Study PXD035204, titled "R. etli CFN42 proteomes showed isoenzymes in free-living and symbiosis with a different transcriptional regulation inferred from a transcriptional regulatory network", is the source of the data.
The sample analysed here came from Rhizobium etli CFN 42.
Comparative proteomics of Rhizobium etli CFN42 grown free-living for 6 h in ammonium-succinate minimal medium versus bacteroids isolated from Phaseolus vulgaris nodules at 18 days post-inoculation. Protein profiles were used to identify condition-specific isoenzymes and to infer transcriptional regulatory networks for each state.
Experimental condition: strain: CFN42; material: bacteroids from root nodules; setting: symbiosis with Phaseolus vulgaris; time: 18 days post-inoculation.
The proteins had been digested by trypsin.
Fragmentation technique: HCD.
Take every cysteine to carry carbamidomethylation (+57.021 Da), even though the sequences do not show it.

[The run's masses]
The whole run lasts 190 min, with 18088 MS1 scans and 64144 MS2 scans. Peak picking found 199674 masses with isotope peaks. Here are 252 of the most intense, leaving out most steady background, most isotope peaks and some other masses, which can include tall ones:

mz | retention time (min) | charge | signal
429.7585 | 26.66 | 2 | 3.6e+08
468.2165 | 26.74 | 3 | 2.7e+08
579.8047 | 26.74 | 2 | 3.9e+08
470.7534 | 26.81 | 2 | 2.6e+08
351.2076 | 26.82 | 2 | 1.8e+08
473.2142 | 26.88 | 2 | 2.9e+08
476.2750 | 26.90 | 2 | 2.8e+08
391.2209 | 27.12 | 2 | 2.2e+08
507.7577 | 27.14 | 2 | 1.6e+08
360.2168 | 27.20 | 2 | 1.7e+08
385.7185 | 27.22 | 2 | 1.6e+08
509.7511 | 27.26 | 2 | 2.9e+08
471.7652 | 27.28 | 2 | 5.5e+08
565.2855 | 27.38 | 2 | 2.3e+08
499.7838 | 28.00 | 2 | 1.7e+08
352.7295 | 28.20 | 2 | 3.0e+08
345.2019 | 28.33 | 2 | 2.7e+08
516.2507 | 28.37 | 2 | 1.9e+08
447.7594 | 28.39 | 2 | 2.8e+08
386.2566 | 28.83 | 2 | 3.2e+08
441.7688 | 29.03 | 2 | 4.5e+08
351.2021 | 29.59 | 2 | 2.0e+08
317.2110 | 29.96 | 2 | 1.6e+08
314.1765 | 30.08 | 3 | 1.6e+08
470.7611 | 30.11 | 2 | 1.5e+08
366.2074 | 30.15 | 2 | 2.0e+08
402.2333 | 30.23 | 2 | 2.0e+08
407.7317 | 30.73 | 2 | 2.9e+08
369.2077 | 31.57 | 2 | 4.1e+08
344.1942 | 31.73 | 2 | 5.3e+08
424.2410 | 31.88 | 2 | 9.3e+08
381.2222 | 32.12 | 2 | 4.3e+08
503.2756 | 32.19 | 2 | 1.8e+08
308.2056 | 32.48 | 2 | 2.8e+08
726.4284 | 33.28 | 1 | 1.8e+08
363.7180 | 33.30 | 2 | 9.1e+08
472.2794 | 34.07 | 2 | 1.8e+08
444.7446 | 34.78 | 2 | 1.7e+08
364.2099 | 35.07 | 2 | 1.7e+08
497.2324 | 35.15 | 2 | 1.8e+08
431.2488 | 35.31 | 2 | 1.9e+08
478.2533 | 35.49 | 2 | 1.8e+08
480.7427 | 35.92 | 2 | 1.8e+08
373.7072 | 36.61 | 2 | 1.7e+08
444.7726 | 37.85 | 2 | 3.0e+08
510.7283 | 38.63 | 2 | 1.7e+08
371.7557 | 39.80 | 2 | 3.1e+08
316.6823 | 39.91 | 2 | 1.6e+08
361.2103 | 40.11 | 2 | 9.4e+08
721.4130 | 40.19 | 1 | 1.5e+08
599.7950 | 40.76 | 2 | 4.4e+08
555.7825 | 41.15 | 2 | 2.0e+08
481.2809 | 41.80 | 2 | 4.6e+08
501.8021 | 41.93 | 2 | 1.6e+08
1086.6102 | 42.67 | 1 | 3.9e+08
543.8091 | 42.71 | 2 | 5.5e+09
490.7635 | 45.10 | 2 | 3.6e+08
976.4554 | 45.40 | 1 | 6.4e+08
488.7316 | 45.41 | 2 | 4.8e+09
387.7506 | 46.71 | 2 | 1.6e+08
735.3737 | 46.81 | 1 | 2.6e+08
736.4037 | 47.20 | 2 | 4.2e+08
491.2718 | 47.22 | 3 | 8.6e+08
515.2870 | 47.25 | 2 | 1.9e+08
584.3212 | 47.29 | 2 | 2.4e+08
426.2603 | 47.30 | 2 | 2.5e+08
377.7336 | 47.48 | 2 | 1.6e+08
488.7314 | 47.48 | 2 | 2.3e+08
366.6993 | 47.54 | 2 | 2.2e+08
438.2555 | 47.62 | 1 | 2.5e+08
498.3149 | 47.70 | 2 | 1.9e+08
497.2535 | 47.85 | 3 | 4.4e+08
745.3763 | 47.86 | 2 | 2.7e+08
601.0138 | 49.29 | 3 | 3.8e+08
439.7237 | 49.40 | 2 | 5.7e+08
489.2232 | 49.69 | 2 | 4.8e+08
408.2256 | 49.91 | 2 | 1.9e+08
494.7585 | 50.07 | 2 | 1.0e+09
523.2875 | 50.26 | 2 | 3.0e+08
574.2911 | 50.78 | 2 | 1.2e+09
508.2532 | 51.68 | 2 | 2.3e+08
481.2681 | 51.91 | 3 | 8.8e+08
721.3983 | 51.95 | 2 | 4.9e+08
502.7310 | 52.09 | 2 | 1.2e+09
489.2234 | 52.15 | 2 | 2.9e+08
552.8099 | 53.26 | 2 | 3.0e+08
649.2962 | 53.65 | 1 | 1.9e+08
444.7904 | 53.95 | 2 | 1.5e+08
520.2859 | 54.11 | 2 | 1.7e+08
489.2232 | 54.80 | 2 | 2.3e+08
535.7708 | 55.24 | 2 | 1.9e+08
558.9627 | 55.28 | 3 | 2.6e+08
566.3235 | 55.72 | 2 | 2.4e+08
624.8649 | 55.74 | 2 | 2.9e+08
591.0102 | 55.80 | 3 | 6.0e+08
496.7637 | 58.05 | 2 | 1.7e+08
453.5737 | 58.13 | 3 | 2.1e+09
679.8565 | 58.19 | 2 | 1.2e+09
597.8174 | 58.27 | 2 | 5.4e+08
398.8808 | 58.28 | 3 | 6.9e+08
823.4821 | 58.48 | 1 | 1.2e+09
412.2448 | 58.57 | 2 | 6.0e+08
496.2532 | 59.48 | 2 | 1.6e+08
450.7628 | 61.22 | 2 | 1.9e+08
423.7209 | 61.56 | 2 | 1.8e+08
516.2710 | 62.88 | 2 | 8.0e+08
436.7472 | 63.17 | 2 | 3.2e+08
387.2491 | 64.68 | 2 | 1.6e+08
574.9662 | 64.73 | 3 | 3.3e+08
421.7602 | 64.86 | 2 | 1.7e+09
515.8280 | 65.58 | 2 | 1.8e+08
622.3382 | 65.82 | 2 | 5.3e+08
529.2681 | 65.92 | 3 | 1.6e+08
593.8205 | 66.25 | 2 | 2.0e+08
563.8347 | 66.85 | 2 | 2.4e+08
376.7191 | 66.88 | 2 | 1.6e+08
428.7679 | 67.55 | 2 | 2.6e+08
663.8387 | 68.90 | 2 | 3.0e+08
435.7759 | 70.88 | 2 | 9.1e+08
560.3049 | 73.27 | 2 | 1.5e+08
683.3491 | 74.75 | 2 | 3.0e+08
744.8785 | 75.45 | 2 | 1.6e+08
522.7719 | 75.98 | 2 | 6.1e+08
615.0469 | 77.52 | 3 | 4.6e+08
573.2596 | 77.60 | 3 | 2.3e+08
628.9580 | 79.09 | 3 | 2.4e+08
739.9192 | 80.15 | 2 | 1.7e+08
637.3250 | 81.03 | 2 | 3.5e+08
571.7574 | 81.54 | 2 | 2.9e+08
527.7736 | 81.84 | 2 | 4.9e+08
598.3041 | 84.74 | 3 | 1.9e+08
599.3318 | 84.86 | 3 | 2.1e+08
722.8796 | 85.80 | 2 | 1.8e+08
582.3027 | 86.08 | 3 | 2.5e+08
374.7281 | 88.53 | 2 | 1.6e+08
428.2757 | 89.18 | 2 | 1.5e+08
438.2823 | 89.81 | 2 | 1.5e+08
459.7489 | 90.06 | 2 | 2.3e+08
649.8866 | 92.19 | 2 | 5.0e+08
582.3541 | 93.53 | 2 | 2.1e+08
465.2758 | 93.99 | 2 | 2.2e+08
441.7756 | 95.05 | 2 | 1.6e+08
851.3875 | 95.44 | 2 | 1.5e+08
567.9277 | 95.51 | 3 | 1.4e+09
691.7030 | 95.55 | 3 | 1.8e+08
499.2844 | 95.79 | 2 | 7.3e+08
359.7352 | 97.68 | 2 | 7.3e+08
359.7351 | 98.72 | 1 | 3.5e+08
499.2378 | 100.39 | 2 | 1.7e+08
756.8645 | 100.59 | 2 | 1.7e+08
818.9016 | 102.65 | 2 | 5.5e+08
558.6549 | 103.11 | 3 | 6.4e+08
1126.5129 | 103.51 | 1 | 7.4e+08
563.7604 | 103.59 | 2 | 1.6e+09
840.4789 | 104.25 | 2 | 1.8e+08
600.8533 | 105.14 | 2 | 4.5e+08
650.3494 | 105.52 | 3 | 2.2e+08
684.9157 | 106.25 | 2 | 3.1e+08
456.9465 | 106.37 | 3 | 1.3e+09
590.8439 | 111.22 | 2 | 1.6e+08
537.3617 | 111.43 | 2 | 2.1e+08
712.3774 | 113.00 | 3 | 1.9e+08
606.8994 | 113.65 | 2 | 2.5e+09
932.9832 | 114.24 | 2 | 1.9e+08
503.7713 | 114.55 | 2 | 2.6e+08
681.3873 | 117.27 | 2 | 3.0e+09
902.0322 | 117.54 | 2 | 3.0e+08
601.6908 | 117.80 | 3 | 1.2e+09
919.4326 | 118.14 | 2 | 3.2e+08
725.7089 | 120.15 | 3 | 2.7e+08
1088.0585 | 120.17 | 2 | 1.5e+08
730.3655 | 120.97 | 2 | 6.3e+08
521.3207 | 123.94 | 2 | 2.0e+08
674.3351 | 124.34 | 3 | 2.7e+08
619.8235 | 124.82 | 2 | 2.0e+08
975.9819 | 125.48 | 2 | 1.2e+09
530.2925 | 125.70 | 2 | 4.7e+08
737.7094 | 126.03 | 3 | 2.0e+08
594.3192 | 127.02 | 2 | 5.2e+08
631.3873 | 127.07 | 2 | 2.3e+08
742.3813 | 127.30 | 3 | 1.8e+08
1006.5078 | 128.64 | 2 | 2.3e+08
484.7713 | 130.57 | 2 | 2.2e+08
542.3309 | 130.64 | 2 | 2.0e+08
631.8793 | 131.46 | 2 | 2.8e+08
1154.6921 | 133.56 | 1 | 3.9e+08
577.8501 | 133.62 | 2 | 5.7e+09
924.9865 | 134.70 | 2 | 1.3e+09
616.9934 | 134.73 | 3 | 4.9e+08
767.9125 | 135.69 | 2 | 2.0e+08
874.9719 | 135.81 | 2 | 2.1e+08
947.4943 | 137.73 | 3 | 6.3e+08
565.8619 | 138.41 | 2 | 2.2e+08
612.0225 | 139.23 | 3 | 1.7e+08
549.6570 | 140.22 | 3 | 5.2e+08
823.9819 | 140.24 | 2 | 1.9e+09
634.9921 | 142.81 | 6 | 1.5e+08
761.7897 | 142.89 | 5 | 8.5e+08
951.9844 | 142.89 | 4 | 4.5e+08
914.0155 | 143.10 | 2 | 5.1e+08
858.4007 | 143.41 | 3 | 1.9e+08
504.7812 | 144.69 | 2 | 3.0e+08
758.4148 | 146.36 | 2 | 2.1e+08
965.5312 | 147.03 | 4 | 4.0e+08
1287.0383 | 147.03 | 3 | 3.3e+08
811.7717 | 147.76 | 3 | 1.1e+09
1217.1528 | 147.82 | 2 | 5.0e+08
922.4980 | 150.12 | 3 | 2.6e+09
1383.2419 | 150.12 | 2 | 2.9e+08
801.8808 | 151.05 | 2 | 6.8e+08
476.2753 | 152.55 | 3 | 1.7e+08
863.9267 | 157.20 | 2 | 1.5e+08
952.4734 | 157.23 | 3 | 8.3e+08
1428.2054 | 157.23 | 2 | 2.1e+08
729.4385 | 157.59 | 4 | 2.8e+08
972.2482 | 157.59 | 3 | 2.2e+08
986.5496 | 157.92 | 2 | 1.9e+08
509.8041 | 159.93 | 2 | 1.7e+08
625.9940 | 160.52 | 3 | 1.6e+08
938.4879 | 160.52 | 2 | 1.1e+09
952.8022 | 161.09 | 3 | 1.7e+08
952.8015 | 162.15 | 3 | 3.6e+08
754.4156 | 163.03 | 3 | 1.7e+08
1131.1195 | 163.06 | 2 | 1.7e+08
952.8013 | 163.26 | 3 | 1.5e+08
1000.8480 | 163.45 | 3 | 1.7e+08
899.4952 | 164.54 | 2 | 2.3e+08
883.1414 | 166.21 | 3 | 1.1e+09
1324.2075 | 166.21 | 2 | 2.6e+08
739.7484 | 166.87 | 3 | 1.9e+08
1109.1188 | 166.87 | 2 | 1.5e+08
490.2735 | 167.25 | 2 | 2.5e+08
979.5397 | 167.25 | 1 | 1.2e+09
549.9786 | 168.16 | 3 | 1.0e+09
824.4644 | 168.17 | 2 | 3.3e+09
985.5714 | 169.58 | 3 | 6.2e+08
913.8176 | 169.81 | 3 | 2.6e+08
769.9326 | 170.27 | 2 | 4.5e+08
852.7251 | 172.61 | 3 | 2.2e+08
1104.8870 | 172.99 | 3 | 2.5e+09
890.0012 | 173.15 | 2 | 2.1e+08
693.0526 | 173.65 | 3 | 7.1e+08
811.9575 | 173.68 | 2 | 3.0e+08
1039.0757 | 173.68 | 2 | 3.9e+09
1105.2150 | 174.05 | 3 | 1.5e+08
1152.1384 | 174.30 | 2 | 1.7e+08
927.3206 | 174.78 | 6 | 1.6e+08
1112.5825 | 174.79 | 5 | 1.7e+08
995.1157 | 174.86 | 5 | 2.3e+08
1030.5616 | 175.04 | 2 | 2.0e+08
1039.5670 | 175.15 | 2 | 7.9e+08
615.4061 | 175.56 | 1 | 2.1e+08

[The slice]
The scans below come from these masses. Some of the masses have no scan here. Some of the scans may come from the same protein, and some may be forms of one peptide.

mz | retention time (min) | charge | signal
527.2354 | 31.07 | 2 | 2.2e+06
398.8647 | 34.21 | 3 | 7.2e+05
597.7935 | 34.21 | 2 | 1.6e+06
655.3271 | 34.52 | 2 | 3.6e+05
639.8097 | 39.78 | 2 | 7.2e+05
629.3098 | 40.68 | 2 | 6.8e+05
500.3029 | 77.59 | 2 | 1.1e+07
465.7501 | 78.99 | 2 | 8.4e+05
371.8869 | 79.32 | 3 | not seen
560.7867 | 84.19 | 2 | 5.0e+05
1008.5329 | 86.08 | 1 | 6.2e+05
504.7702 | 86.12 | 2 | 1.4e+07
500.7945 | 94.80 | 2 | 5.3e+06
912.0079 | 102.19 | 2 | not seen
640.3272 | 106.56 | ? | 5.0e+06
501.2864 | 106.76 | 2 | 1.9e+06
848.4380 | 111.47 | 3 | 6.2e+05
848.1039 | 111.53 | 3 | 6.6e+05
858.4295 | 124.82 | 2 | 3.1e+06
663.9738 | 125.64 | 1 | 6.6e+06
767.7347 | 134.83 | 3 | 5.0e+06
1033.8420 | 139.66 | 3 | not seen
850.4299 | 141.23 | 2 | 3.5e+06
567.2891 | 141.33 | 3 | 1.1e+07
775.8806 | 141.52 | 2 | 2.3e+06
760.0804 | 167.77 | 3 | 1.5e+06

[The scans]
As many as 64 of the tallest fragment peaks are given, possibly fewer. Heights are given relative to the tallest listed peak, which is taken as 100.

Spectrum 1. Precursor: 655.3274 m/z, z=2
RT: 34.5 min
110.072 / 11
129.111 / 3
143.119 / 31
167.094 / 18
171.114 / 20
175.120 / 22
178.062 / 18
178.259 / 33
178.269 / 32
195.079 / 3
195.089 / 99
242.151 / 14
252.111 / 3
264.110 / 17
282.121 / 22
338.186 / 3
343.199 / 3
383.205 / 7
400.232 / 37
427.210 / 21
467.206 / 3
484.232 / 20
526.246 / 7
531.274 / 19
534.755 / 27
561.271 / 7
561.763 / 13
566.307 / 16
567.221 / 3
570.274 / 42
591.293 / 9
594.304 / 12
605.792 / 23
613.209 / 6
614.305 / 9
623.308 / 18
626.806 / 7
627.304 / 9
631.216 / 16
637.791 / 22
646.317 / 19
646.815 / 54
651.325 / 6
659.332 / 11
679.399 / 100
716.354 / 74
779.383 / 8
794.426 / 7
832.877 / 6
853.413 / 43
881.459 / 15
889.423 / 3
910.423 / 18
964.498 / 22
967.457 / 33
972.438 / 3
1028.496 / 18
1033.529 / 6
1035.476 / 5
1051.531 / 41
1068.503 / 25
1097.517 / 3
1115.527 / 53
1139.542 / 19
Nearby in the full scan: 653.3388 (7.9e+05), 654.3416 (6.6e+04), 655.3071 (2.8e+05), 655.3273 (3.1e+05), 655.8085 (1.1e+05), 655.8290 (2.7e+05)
Possible sequences:
1) GIATNHGQMPQR, 99%
From: DNA helicase protein (RHE_PF00102, Q2JZJ1)
Ion assignments:
y1	175.12
y3	400.23
y4	531.27
y5	659.33
y6	716.35
y7	853.41
y7^2	427.21
y8	967.46
y8^2	484.23
y9	1068.50
y9^2	534.76
y10	1139.54
y10^2	570.27
b2	171.11
b3	242.15
b4	343.20
b6	594.30
b7	651.33
b8	779.38
b9	910.42
y3-17	383.21
y9-17^2	526.25
y10-18^2	561.27
y10-17^2	561.76
a2	143.12
a6	566.31
precursor-18^2	646.32
precursor-17^2	646.82
internal-HG-28	167.09
internal-HG	195.09
internal-NH	252.11
H immonium	110.07

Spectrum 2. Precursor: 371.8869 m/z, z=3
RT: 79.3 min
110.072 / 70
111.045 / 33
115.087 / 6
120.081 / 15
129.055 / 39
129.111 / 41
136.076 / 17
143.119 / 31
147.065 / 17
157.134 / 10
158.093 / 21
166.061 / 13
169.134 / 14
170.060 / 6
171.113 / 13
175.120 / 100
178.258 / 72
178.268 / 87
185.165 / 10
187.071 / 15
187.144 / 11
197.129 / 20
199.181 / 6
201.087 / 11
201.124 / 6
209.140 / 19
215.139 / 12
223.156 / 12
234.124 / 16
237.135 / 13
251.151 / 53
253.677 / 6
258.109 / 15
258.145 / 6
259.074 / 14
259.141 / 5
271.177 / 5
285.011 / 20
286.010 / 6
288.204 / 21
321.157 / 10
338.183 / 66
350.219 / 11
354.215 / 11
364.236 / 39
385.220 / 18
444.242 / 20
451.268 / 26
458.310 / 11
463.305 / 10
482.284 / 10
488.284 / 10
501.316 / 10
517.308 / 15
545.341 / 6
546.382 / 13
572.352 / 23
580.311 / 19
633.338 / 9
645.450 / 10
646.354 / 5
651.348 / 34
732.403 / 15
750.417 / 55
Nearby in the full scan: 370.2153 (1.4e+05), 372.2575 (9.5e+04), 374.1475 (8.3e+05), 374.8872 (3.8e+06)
Possible sequences:
1) LLHVAEIYR, 99%
From: DNA helicase protein (RHE_PF00102, Q2JZJ1)
Ion assignments:
y1	175.12
y2	338.18
y3	451.27
y4	580.31
y5	651.35
y6	750.42
y7^2	444.24
b3	364.24
b4	463.31
y1-17	158.09
y2-17	321.16
y5-18	633.34
y6-18	732.40
a2	199.18
internal-LHV	350.22
H immonium	110.07
Y immonium	136.08

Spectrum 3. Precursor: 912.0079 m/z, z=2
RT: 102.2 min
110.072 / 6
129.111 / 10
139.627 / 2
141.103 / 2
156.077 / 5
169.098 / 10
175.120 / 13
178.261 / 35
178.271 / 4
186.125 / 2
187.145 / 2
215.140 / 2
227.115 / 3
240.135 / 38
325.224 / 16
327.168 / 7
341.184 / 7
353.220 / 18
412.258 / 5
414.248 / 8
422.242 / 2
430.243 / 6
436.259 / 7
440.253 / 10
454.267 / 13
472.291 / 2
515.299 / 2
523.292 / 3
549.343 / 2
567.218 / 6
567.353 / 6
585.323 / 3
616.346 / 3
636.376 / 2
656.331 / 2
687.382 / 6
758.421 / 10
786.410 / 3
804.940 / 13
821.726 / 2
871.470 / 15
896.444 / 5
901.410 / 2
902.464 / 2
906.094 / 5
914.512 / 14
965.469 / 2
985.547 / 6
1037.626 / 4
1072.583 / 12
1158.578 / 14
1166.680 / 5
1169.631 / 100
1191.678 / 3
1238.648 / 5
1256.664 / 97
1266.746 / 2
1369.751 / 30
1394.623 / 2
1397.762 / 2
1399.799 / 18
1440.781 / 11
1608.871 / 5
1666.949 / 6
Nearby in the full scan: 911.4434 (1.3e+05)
Possible sequences:
1) ITPAAISPSAGVAATTPAAR, 99%
From: DNA helicase protein (RHE_PF00102, Q2JZJ1)
Ion assignments:
y1	175.12
y4	414.25
y5	515.30
y6	616.35
y7	687.38
y8	758.42
y10	914.51
y11	985.55
y12	1072.58
y13	1169.63
y13^2	585.32
y14	1256.66
y15	1369.75
y16	1440.78
y18	1608.87
y18^2	804.94
b2	215.14
b5	454.27
b6	567.35
y14-18	1238.65
b5-18	436.26
b6-18	549.34
b7-18	636.38
a2	187.15
internal-PA-28	141.10
internal-PA	169.10
internal-PAA	240.14
internal-TPAA	341.18
internal-PAAI	353.22
internal-PAAIS	440.25

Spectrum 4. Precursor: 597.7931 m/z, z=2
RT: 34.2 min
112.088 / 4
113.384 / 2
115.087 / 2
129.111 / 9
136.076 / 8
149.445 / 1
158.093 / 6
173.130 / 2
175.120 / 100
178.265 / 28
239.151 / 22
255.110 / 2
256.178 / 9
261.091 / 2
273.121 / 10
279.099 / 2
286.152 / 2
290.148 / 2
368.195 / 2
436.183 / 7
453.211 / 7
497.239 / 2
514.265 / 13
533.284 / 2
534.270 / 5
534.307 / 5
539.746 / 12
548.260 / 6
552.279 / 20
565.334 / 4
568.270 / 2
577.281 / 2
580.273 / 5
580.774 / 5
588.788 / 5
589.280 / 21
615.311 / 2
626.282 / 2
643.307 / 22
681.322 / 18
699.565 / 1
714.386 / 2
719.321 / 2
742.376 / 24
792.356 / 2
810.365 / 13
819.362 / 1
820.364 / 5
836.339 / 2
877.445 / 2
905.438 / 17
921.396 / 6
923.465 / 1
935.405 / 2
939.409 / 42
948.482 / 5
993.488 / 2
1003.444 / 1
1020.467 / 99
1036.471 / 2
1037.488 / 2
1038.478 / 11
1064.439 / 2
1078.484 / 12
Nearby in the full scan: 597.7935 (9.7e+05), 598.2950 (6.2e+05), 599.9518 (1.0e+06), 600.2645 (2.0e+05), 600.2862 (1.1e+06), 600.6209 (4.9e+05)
Possible sequences:
1) VREEEVYDR, 99%
From: Regulatory protein VirG (virG, Q2K2E5)
Ion assignments:
y1	175.12
y2	290.15
y3	453.21
y4	552.28
y5	681.32
y6	810.37
y7	939.41
y8^2	548.26
b2	256.18
b4	514.27
b5	643.31
b6	742.38
b7	905.44
b8	1020.47
y1-17	158.09
y2-17	273.12
y3-17	436.18
y4-18	534.27
y6-18	792.36
y7-18	921.40
y8-17	1078.48
y8-17^2	539.75
b2-17	239.15
b3-17	368.20
b4-17	497.24
b5-17	626.28
b8-17	1003.44
a5	615.31
a6	714.39
a7	877.45
precursor-18^2	588.79
precursor-17^2	589.28
internal-YD	279.10
internal-RE	286.15
R-17 immonium	112.09
Y immonium	136.08

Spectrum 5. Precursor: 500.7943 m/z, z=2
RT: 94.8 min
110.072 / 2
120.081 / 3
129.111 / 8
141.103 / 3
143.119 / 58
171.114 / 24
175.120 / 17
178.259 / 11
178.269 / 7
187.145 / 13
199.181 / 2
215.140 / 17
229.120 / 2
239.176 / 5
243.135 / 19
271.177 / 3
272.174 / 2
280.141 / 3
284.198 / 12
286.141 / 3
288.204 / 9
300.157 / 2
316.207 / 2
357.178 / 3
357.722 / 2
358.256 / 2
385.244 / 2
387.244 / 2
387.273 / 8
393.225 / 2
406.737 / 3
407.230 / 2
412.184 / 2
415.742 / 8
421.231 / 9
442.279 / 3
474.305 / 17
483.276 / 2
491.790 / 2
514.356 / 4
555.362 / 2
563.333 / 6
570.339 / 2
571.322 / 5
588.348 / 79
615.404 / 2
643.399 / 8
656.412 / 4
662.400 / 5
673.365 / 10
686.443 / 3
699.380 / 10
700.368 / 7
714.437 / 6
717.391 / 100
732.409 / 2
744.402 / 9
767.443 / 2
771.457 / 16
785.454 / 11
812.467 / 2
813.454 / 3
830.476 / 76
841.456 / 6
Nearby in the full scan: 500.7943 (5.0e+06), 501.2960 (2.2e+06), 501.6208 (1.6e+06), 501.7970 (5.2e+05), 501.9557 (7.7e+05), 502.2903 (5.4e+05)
Possible sequences:
1) GLLENSVIR, 99%
From: Histidine ammonia-lyase (hutHe1, Q2K067)
Ion assignments:
y1	175.12
y2	288.20
y3	387.27
y4	474.31
y5	588.35
y6	717.39
y7	830.48
y7^2	415.74
b2	171.11
b3	284.20
y2-17	271.18
y5-18	570.34
y5-17	571.32
y6-18	699.38
y6-17	700.37
y7-18	812.47
y7-17	813.45
y7-18^2	406.74
y7-17^2	407.23
a2	143.12
precursor-18^2	491.79
internal-LE-28	215.14
internal-LE	243.14
internal-LEN	357.18
Further peaks fit a co-eluting peptide: AAHLLGVPAGDNVIR (3+), giving b3 280.14, b4 393.23, b6 563.33, b7 662.40, y6 673.37, y7 744.40, y8 841.46

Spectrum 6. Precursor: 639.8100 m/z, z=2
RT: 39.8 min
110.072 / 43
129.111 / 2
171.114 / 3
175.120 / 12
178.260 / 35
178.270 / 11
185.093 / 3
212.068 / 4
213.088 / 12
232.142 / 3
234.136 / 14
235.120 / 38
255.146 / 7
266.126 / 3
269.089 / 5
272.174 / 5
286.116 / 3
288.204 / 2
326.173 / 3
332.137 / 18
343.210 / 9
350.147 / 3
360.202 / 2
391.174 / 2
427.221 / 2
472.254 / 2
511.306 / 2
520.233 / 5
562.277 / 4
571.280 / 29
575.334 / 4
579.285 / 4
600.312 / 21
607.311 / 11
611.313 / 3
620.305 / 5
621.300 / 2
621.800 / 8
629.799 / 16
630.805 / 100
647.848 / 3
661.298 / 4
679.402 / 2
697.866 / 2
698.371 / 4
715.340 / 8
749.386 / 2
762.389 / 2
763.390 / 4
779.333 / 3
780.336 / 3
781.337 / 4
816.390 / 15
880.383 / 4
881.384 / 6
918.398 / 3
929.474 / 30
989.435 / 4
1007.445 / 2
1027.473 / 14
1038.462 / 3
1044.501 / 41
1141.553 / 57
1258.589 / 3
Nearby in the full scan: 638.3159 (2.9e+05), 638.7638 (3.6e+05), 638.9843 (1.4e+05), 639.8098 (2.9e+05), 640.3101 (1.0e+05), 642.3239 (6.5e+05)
Possible sequences:
1) HPDLTDQEAPR, 99%
From: DNA helicase protein (RHE_PF00102, Q2JZJ1)
Ion assignments:
y1	175.12
y2	272.17
y3	343.21
y4	472.25
y5	600.31
y6	715.34
y7	816.39
y8	929.47
y9	1044.50
y10	1141.55
y10^2	571.28
b2	235.12
b3	350.15
b9	1007.45
y2-17	255.15
y9-17	1027.47
y10-18^2	562.28
b3-18	332.14
b6-18	661.30
b8-18	918.40
b9-18	989.44
precursor-18^2	630.81
internal-PD-28	185.09
internal-PD	213.09
internal-PDL	326.17
internal-PDLT	427.22
H immonium	110.07

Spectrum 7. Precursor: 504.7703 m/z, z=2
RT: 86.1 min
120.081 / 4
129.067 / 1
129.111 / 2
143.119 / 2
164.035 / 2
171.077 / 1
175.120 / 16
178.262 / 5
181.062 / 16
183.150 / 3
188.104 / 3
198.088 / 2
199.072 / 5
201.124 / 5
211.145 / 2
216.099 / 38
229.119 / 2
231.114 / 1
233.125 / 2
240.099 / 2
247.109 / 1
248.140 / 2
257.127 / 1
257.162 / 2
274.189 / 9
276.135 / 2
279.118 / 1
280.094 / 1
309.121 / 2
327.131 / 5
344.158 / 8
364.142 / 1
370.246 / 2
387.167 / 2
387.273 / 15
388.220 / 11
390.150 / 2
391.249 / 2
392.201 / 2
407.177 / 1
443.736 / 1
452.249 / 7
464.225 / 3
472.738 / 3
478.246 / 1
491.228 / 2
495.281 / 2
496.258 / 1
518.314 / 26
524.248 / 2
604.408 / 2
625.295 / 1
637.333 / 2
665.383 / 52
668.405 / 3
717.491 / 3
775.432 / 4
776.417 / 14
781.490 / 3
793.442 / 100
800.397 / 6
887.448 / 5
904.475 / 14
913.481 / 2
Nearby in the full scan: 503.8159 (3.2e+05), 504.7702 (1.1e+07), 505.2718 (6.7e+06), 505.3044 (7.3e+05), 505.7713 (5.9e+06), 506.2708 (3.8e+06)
Possible sequences:
1) SQQFMLVR, 99%
From: Amino acid ABC transporter, substrate-binding protein (RHE_CH03963, Q2K378)
Ion assignments:
y1	175.12
y2	274.19
y3	387.27
y4	518.31
y5	665.38
y6	793.44
b2	216.10
b3	344.16
b4	491.23
y2-17	257.16
y3-17	370.25
y6-17	776.42
y7-17	904.48
b2-18	198.09
b2-17	199.07
b3-17	327.13
a2	188.10
precursor-17^2	496.26
internal-QF-28	248.14
internal-QQ	257.13
internal-QF	276.14
internal-FM	279.12
internal-FML	392.20
internal-QFM	407.18
F immonium	120.08

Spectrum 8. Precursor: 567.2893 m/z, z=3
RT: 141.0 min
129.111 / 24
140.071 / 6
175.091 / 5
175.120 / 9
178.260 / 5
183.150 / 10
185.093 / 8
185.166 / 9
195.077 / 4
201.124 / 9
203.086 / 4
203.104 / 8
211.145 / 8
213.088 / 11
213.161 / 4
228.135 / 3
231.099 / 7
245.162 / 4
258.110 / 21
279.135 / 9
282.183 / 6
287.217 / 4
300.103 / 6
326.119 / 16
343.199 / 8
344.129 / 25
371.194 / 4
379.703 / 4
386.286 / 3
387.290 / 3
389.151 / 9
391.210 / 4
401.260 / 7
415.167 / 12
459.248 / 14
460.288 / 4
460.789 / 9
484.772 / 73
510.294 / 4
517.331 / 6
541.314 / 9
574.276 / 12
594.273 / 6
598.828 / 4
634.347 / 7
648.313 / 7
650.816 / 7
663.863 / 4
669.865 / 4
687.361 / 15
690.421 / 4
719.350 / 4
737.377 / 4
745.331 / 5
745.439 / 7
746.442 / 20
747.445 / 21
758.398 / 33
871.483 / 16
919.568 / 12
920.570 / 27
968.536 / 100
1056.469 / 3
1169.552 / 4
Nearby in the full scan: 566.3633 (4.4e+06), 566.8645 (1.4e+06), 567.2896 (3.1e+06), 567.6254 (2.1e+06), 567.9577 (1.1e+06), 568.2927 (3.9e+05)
Possible sequences:
1) ETMAADIPLAIDHFR, 99%
From: Aldehyde dehydrogenase (RHE_CH03723, Q2K3V8)
Ion assignments:
y1	175.12
y3	459.25
y4	574.28
y5	687.36
y6	758.40
y6^2	379.70
y7	871.48
y8	968.54
y8^2	484.77
y9^2	541.31
y10^2	598.83
y11^2	634.35
y12^2	669.87
b2	231.10
b2-18	213.09
b3-18	344.13
b4-18	415.17
a2	203.10
internal-MA-28	175.09
internal-IP-28	183.15
internal-MA	203.09
internal-IP	211.15
internal-AAD	258.11
internal-PLA	282.18
internal-AADI	371.19
internal-MAAD	389.15
internal-PLAID	510.29

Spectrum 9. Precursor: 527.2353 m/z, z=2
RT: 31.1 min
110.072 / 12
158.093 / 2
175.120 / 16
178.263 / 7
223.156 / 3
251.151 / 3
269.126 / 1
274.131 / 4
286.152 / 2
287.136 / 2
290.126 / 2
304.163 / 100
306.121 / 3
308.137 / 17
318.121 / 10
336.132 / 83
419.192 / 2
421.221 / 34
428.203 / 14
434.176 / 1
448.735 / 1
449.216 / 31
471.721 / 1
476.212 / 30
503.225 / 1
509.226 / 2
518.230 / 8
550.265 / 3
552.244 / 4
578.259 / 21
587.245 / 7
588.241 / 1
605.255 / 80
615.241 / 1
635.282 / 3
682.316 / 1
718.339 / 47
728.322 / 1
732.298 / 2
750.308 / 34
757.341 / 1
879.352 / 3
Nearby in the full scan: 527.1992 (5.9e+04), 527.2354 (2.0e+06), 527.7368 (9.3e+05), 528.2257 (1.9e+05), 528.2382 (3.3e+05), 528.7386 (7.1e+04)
Possible sequences:
1) [Gln->pyro-Glu]-QSHIEGDER, 99%
From: Histidine ammonia-lyase (hutHe1, Q2K067)
Ion assignments:
y1	175.12
y2	304.16
y3	419.19
y4	476.21
y5	605.26
y6	718.34
y7^2	428.20
y8^2	471.72
b3	336.13
b4	449.22
b5	578.26
b6	635.28
b7	750.31
b8	879.35
y1-17	158.09
y2-18	286.15
y2-17	287.14
y5-18	587.25
b3-18	318.12
b7-18	732.30
a3	308.14
a4	421.22
a5	550.27
precursor-18^2	518.23
internal-HI-28	223.16
internal-HI	251.15
H immonium	110.07

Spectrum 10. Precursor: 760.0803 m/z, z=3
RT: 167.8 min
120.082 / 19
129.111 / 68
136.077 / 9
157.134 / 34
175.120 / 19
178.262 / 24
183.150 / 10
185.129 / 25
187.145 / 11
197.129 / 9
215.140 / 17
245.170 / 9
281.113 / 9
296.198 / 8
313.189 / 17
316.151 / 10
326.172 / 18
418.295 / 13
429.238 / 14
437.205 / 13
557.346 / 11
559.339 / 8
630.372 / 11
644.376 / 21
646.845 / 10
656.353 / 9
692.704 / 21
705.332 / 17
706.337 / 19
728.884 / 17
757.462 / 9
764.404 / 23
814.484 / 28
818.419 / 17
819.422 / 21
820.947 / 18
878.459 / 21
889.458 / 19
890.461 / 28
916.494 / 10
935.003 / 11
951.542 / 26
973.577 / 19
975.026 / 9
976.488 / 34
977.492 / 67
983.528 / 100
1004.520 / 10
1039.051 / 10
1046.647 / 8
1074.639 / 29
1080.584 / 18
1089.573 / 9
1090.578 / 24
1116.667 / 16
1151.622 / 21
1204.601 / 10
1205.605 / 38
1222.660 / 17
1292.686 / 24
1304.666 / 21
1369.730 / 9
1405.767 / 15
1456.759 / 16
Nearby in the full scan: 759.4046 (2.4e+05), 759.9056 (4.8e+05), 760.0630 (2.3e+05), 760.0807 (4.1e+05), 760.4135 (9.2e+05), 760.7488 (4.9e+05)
Possible sequences:
1) ALQPLDLASFAAEHGISPATLR, 99%
From: Probable transcriptional regulator protein, AraC family (RHE_CH02597, Q2K717)
Ion assignments:
y1	175.12
y5	557.35
y6	644.38
y7	757.46
y8	814.48
y9	951.54
y10	1080.58
y11	1151.62
y12	1222.66
y13	1369.73
y14	1456.76
y14^2	728.88
y15^2	764.40
y16^2	820.95
y17^2	878.46
y18^2	935.00
y19^2	983.53
b2	185.13
b3	313.19
y20-17^2	1039.05
a2	157.13
internal-PLD	326.17
F immonium	120.08
Further peaks fit a co-eluting peptide: LTVDLSALTENWR (2+), giving b2 215.14, b4 429.24, y5 705.33, y6 818.42, y7 889.46, y8 976.49, y9 1089.57, y10 1204.60

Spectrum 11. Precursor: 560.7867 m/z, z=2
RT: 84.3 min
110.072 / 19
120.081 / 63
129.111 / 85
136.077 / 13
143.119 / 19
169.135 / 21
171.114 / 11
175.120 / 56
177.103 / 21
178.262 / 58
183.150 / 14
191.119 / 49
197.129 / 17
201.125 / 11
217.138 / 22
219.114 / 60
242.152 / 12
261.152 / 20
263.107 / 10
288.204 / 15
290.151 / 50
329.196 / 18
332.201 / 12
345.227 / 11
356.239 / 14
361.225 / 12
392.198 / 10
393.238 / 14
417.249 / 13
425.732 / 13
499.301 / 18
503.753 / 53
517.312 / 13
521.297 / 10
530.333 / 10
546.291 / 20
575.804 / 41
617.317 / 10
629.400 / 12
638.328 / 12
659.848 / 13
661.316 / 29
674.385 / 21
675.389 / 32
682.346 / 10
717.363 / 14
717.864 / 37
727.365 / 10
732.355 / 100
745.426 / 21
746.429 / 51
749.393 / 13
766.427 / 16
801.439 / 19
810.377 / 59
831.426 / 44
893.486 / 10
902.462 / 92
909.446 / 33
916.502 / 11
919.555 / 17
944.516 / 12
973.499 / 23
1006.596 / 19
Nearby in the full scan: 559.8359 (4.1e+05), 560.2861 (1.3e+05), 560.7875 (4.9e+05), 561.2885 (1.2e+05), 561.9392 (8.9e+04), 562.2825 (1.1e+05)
Possible sequences:
1) FAAVADEIER, 99%
From: DNA helicase protein (RHE_PF00102, Q2JZJ1)
Ion assignments:
y1	175.12
y3	417.25
y4	546.29
y5	661.32
y6	732.36
y7	831.43
y8	902.46
y9	973.50
b2	219.11
b3	290.15
a2	191.12
internal-AAV	242.15
F immonium	120.08

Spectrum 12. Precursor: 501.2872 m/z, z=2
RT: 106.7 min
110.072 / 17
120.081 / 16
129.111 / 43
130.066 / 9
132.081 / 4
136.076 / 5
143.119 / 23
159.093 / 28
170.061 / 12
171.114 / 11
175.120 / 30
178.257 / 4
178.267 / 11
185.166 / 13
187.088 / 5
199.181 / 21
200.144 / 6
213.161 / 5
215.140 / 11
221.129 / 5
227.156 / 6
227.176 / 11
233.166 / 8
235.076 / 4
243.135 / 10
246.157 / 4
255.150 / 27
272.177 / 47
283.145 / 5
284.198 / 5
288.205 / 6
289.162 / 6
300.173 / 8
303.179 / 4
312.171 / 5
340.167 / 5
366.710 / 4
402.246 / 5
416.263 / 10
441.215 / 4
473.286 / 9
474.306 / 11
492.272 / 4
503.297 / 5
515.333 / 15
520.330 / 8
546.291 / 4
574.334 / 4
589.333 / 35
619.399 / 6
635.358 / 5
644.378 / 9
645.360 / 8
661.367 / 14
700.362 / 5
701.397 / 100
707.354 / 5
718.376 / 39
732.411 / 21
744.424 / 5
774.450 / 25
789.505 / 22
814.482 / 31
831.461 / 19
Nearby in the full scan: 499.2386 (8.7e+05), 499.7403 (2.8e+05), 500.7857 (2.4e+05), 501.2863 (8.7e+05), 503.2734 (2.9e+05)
Relative to scan 5, the neutral mass is about 0.99 Da heavier. The peaks in common include scan 5's b2, b3, y1, y2 and y4. Shifted by that mass: scan 5's y5 to 589.33, y6 to 718.38, y7 to 831.46.
Possible sequences:
1) GLLEN[Deamidated]SVIR, 95%
From: Histidine ammonia-lyase (hutHe1, Q2K067)
Ion assignments:
y1	175.12
y2	288.21
y4	474.31
y5	589.33
y6	718.38
y7	831.46
b2	171.11
b3	284.20
y6-18	700.36
a2	143.12
Further peaks fit a co-eluting peptide: WLGEVLQR (2+), giving b2 300.17, y2 303.18, y3 416.26, y4 515.33, y5 644.38, y6 701.40, y7 814.48

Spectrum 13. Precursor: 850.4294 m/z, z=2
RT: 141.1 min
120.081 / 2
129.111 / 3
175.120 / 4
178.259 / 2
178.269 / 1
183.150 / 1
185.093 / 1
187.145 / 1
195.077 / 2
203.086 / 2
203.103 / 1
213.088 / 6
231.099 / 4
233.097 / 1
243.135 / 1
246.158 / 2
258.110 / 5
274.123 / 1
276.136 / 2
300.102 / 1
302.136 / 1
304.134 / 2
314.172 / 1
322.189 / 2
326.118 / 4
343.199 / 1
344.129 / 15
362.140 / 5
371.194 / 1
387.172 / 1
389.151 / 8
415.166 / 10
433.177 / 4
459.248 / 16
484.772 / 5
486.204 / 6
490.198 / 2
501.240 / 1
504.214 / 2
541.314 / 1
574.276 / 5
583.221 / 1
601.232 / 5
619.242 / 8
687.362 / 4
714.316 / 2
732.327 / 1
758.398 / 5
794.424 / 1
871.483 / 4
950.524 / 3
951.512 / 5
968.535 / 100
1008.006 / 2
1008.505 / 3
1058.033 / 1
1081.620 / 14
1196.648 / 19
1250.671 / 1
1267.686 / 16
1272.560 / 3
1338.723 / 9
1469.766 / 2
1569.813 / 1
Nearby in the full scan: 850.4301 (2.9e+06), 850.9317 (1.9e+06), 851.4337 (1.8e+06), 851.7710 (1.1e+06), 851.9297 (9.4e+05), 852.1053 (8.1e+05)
The same neutral mass as scan 8, at another charge and at about the same time. Shared peaks include scan 8's y3, y4, y5, y6, y7, y8, y8^2 and y9^2.
Possible sequences:
1) ETMAADIPLAIDHFR, 99%
From: Aldehyde dehydrogenase (RHE_CH03723, Q2K3V8)
Ion assignments:
y1	175.12
y2	322.19
y3	459.25
y4	574.28
y5	687.36
y6	758.40
y7	871.48
y8	968.54
y8^2	484.77
y9	1081.62
y9^2	541.31
y10	1196.65
y11	1267.69
y12	1338.72
y13	1469.77
b2	231.10
b3	362.14
b4	433.18
b5	504.21
b6	619.24
b7	732.33
y8-18	950.52
y8-17	951.51
b2-18	213.09
b3-18	344.13
b4-18	415.17
b5-18	486.20
b6-18	601.23
b7-18	714.32
a2	203.10
internal-MA	203.09
internal-TM	233.10
internal-AAD	258.11
internal-MAA	274.12
internal-TMA	304.13
internal-AADI	371.19
internal-MAAD	389.15
F immonium	120.08

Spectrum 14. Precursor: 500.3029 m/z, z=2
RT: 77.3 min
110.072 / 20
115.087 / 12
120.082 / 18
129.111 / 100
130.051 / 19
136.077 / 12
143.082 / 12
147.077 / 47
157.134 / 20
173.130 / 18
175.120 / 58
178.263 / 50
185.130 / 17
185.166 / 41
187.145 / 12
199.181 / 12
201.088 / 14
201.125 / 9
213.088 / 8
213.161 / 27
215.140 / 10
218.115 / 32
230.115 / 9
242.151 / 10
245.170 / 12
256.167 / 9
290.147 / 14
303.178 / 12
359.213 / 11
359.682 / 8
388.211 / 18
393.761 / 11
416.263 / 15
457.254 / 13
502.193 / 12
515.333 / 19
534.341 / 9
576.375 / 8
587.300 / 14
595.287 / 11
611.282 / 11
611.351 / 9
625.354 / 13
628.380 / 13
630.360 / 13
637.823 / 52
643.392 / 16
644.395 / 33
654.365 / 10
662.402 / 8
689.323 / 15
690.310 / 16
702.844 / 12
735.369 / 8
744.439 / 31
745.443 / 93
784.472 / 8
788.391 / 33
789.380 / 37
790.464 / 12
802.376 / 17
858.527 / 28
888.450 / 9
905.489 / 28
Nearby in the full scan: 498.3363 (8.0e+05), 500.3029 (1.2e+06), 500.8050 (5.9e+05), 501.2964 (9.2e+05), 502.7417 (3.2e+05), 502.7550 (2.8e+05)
Possible sequences:
1) AAITQVLQR, 90%
From: Ribosome-binding factor A (rbfA, Q2KDZ6)
Ion assignments:
y1	175.12
y2	303.18
y3	416.26
y4	515.33
y5	643.39
y6	744.44
b2	143.08
b3	256.17
a2	115.09

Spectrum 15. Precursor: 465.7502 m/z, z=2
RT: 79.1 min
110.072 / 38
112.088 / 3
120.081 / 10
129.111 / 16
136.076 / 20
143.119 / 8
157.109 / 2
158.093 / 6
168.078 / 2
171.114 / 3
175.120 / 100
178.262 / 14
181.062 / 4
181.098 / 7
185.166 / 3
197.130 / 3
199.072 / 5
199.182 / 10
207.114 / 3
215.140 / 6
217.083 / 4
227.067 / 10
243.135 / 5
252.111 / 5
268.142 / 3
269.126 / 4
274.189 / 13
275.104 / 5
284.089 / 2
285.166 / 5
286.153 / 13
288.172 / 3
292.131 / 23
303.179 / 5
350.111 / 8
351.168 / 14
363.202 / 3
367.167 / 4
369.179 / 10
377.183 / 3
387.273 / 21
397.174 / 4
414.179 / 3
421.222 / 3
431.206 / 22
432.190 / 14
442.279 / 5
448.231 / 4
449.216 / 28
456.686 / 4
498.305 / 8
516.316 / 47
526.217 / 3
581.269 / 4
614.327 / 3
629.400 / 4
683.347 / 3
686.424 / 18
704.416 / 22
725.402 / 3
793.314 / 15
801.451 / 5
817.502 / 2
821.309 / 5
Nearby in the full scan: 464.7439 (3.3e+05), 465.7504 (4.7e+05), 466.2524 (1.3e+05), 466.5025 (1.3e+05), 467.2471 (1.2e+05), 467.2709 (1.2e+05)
Possible sequences:
1) EDGLEIVR, 99%
From: Regulatory protein VirG (virG, Q2K2E5)
Ion assignments:
y1	175.12
y2	274.19
y3	387.27
y4	516.32
y5	629.40
y6	686.42
y7	801.45
y1-18	157.11
y1-17	158.09
y4-18	498.31
b2-18	227.07
b3-18	284.09
b4-18	397.17
b5-18	526.22
a2	217.08
R-17 immonium	112.09

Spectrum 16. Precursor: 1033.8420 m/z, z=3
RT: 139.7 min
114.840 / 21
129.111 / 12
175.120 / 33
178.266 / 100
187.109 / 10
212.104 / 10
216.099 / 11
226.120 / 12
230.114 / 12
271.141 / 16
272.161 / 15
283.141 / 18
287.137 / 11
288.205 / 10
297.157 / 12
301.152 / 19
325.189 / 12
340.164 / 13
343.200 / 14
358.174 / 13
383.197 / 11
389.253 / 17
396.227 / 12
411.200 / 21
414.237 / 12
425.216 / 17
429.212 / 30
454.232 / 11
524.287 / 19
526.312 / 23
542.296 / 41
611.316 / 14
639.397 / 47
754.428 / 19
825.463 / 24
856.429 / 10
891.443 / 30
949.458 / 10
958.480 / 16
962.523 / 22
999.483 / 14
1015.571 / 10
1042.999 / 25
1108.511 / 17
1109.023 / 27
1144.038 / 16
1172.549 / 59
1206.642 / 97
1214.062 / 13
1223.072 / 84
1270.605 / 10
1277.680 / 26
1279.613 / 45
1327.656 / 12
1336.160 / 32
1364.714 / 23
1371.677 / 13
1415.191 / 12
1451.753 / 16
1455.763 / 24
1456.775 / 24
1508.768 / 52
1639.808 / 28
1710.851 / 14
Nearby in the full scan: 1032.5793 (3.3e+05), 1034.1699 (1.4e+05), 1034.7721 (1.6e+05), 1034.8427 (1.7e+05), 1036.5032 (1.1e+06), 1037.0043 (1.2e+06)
Possible sequences:
1) AAQSALITGAMSTDAAMGSSAPFHADIHTLR, 99%
From: Histidine ammonia-lyase (hutHe1, Q2K067)
Ion assignments:
y1	175.12
y2	288.21
y3	389.25
y4	526.31
y5	639.40
y6	754.43
y7	825.46
y8	962.52
y10	1206.64
y11	1277.68
y12	1364.71
y13	1451.75
y14	1508.77
y15	1639.81
y16	1710.85
y17^2	891.44
y19^2	999.48
y20^2	1043.00
y21^2	1108.51
y22^2	1144.04
y23^2	1172.55
y24^2	1223.07
y25^2	1279.61
y26^2	1336.16
y27^2	1371.68
y28^2	1415.19
b3	271.14
b4	358.17
b5	429.21
b6	542.30
y24-18^2	1214.06
y25-18^2	1270.61
y26-17^2	1327.66
b4-18	340.16
b5-18	411.20
b6-18	524.29
internal-TGA-18	212.10
internal-QS	216.10
internal-TGA	230.11
internal-SAL	272.16
internal-AQS	287.14
internal-ITGA	343.20

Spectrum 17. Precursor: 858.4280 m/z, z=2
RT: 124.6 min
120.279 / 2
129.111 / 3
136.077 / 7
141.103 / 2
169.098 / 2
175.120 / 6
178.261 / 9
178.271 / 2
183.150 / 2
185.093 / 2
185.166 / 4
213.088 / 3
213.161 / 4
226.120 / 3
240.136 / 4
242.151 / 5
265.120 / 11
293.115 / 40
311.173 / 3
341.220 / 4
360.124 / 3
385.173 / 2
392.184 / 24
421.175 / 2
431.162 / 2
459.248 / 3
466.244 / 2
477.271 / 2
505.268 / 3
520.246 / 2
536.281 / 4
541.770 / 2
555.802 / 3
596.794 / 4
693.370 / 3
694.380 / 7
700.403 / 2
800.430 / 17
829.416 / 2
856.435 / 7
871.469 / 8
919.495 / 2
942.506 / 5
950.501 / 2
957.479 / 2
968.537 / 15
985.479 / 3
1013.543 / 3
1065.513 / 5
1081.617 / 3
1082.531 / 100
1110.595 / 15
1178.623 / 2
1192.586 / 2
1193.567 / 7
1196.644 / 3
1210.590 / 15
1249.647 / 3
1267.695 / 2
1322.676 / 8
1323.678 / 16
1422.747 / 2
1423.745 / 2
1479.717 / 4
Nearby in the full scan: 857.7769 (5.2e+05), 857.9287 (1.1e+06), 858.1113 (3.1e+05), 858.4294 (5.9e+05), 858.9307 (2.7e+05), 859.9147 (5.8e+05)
Compared with scan 8, the neutral mass is about 16.00 Da heavier. The peaks in common include that scan's y1, y3, y7 and y8.
Possible sequences:
1) ETM[Oxidation]AADIPLAIDHFR, 90%
From: Aldehyde dehydrogenase (RHE_CH03723, Q2K3V8)
Ion assignments:
y1	175.12
y3	459.25
y7	871.47
y8	968.54
y9	1081.62
y10	1196.64
y11	1267.70
y10-18	1178.62
b2-18	213.09
b3-18	360.12
b4-64	385.17
b4-18	431.16
Further peaks fit a co-eluting peptide: YEVLQPEYNLYQR (2+), giving b2 293.12, b3 392.18, y3 466.24, b4 505.27, y5 693.37, y6 856.44, y7 985.48, y8 1082.53, y9 1210.59, y10 1323.68, y11 1422.75

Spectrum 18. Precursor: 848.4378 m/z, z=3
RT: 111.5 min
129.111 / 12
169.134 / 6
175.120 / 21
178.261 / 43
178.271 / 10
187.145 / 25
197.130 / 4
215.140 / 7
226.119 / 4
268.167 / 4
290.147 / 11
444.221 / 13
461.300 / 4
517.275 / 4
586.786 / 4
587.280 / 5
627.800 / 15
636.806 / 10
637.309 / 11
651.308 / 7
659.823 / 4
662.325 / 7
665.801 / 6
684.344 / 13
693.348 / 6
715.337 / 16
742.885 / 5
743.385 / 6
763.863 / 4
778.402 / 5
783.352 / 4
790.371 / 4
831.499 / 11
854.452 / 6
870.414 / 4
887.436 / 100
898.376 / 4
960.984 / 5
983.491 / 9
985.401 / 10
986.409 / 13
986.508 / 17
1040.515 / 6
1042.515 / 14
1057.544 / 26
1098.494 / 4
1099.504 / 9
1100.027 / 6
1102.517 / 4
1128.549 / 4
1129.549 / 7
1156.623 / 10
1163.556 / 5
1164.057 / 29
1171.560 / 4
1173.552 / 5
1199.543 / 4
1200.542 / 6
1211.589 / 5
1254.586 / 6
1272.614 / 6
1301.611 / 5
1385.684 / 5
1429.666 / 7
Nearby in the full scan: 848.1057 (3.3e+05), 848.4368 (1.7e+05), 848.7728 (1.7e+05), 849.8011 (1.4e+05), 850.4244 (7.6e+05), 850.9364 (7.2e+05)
Possible sequences:
1) AGRPGASSGLEGMTLVAVPQANSSQR with an M+2 precursor, 99%
From: DNA helicase protein (RHE_PF00102, Q2JZJ1)
Ion assignments:
y1	175.12
y6	662.33
y8	887.44
y8^2	444.22
y9	986.51
y10	1057.54
y11	1156.62
b8	684.34
b10	854.45
b11	983.49
b12	1040.52
b13	1171.56
b14	1272.61
b14^2	636.81
b15	1385.68
b15^2	693.35
b16^2	742.89
b17^2	778.40
y8-17	870.41
b14-18	1254.59
b14-18^2	627.80
internal-VP-28	169.13
internal-TL-28	187.15
internal-VP	197.13
internal-TL	215.14
internal-PQ	226.12
internal-AVP	268.17
b14^2+i	637.31
b16^2+i	743.39

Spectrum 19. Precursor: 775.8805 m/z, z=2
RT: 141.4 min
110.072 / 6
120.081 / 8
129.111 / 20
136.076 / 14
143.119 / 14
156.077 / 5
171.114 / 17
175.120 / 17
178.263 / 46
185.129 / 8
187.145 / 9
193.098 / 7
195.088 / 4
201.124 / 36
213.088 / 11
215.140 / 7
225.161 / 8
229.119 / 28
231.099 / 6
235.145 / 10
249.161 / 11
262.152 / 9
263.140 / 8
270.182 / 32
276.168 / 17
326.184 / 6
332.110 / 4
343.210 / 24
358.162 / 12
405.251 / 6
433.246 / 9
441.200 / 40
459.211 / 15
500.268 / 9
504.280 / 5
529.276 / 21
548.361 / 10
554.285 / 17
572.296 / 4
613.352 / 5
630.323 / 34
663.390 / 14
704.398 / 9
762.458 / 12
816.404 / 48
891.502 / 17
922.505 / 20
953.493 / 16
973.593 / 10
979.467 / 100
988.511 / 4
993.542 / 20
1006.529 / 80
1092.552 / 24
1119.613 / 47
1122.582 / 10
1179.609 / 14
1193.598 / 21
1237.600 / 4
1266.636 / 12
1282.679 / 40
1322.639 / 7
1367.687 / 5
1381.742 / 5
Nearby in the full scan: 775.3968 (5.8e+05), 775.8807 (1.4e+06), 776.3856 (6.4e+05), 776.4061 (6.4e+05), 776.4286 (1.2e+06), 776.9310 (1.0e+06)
Possible sequences:
1) DLETIYWTGEPAR, 99%
From: Histidine ammonia-lyase (hutHe1, Q2K067)
Ion assignments:
y1	175.12
y3	343.21
y5	529.28
y6	630.32
y7	816.40
y8	979.47
y9	1092.55
y10	1193.60
y11	1322.64
b2	229.12
b3	358.16
b4	459.21
b5	572.30
y3-17	326.18
b4-18	441.20
b5-18	554.29
a2	201.12
internal-TI-28	187.15
internal-ET-18	213.09
internal-TI	215.14
internal-ET	231.10
Y immonium	136.08
Further peaks fit a co-eluting peptide: LATSGEAFASLIDTR (2+), giving b2 185.13, y2 276.17, y4 504.28, y6 704.40, y8 922.51, y9 993.54, y10 1122.58, y11 1179.61, y12 1266.64, y13 1367.69

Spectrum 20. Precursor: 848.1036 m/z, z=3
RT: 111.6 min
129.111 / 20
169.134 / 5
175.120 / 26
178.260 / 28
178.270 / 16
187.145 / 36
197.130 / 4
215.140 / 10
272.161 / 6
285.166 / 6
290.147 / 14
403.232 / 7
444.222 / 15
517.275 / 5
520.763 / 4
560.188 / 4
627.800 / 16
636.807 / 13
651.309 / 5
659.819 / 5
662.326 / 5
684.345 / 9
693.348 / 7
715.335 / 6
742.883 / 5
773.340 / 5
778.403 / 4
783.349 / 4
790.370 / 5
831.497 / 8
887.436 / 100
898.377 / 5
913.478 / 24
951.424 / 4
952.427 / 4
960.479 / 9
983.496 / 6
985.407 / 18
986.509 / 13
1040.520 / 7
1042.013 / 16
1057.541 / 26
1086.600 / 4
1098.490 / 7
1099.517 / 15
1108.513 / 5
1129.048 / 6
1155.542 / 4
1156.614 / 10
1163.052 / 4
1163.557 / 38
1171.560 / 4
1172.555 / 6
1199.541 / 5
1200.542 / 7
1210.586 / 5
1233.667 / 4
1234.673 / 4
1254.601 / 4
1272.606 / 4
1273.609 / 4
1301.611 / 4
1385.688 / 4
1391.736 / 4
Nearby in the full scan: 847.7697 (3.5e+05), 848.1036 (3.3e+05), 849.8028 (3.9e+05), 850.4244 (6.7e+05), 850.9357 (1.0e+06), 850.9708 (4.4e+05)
Possible sequences:
1) AGRPGASSGLEGMTLVAVPQANSSQR with an M+1 precursor, 99%
From: DNA helicase protein (RHE_PF00102, Q2JZJ1)
Ion assignments:
y1	175.12
y6	662.33
y8	887.44
y8^2	444.22
y9	986.51
y10	1057.54
y11	1156.61
b3	285.17
b8	684.35
b11	983.50
b12	1040.52
b12^2	520.76
b13	1171.56
b14	1272.61
b14^2	636.81
b15	1385.69
b15^2	693.35
b16^2	742.88
b17^2	778.40
b14-18	1254.60
b14-18^2	627.80
internal-VP-28	169.13
internal-TL-28	187.15
internal-VP	197.13
internal-TL	215.14
b13+i	1172.56
b14+i	1273.61

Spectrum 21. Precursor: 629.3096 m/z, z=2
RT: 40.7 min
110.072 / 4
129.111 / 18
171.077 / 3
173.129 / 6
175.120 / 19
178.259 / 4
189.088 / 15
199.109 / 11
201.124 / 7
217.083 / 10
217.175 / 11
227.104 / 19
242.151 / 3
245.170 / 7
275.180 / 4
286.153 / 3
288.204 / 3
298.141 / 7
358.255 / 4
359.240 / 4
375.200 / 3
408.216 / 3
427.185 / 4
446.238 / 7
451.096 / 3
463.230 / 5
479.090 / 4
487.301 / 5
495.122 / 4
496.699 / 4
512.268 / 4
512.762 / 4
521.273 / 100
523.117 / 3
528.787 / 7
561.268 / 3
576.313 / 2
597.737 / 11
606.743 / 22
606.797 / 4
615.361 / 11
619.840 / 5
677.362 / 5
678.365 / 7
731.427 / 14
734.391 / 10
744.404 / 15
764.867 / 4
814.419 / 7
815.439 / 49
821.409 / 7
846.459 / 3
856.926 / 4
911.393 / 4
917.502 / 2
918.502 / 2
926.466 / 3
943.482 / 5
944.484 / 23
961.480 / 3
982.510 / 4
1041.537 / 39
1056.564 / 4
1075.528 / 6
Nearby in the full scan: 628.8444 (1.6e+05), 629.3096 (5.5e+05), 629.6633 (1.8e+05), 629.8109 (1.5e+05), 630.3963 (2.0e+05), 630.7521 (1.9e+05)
Possible sequences:
1) SEPEAEQQAIR, 99%
From: Cell division protein (ftsK1, Q2KDV9)
Ion assignments:
y1	175.12
y2	288.20
y3	359.24
y4	487.30
y5	615.36
y6	744.40
y7	815.44
y8	944.48
y9	1041.54
y9^2	521.27
b2	217.08
y8-18	926.47
y9-18^2	512.27
y9-17^2	512.76
a2	189.09
internal-EP-28	199.11
internal-EP	227.10
internal-PEA	298.14
internal-EPEA	427.19

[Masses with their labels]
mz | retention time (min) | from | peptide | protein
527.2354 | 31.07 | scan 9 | [Gln->pyro-Glu]-QSHIEGDER | hutHe1
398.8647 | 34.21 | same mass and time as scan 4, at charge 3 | VREEEVYDR | virG
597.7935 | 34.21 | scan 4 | VREEEVYDR | virG
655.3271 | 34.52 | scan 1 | GIATNHGQMPQR | DNA helicase protein (Q2JZJ1)
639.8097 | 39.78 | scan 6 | HPDLTDQEAPR | DNA helicase protein (Q2JZJ1)
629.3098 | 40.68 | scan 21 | SEPEAEQQAIR | ftsK1
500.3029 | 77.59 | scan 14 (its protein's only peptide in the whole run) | AAITQVLQR | rbfA (rests on one peptide)
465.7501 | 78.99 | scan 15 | EDGLEIVR | virG
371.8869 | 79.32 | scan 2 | LLHVAEIYR | DNA helicase protein (Q2JZJ1)
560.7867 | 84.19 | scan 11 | FAAVADEIER | DNA helicase protein (Q2JZJ1)
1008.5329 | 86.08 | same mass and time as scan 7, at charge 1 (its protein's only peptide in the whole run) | SQQFMLVR | Amino acid ABC transporter, substrate-binding protein (Q2K378) (rests on one peptide)
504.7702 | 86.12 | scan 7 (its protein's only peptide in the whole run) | SQQFMLVR | Amino acid ABC transporter, substrate-binding protein (Q2K378) (rests on one peptide)
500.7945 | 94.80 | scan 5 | GLLENSVIR | hutHe1
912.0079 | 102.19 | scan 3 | ITPAAISPSAGVAATTPAAR | DNA helicase protein (Q2JZJ1)
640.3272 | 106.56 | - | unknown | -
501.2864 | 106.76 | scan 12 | GLLEN[Deamidated]SVIR | hutHe1
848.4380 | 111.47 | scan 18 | AGRPGASSGLEGMTLVAVPQANSSQR with an M+2 precursor | DNA helicase protein (Q2JZJ1)
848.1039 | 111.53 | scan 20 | AGRPGASSGLEGMTLVAVPQANSSQR with an M+1 precursor | DNA helicase protein (Q2JZJ1)
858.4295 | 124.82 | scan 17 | ETM[Oxidation]AADIPLAIDHFR | Aldehyde dehydrogenase (Q2K3V8)
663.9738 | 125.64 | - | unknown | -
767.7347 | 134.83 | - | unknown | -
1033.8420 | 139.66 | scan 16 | AAQSALITGAMSTDAAMGSSAPFHADIHTLR | hutHe1
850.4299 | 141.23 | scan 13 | ETMAADIPLAIDHFR | Aldehyde dehydrogenase (Q2K3V8)
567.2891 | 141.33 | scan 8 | ETMAADIPLAIDHFR | Aldehyde dehydrogenase (Q2K3V8)
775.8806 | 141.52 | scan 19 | DLETIYWTGEPAR | hutHe1
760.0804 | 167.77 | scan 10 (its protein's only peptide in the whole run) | ALQPLDLASFAAEHGISPATLR | Probable transcriptional regulator protein, AraC family (Q2K717) (rests on one peptide)

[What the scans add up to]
- Scans 1, 2, 3, 6, 11, 18 and 20: 6 peptides of DNA helicase protein (RHE_PF00102, Q2JZJ1). These scans cover residues 65-73, 166-176, 638-649, 717-742, 809-828 and 921-930 of its 1207 residues.
- Scans 4 and 15: 2 peptides of Regulatory protein VirG (virG, Q2K2E5). These scans cover residues 63-70 and 191-199 of its 246 residues.
- Scans 5, 9, 12, 16 and 19: 4 peptides of Histidine ammonia-lyase (hutHe1, Q2K067). These scans cover residues 14-26, 214-244 and 258-275 of its 511 residues.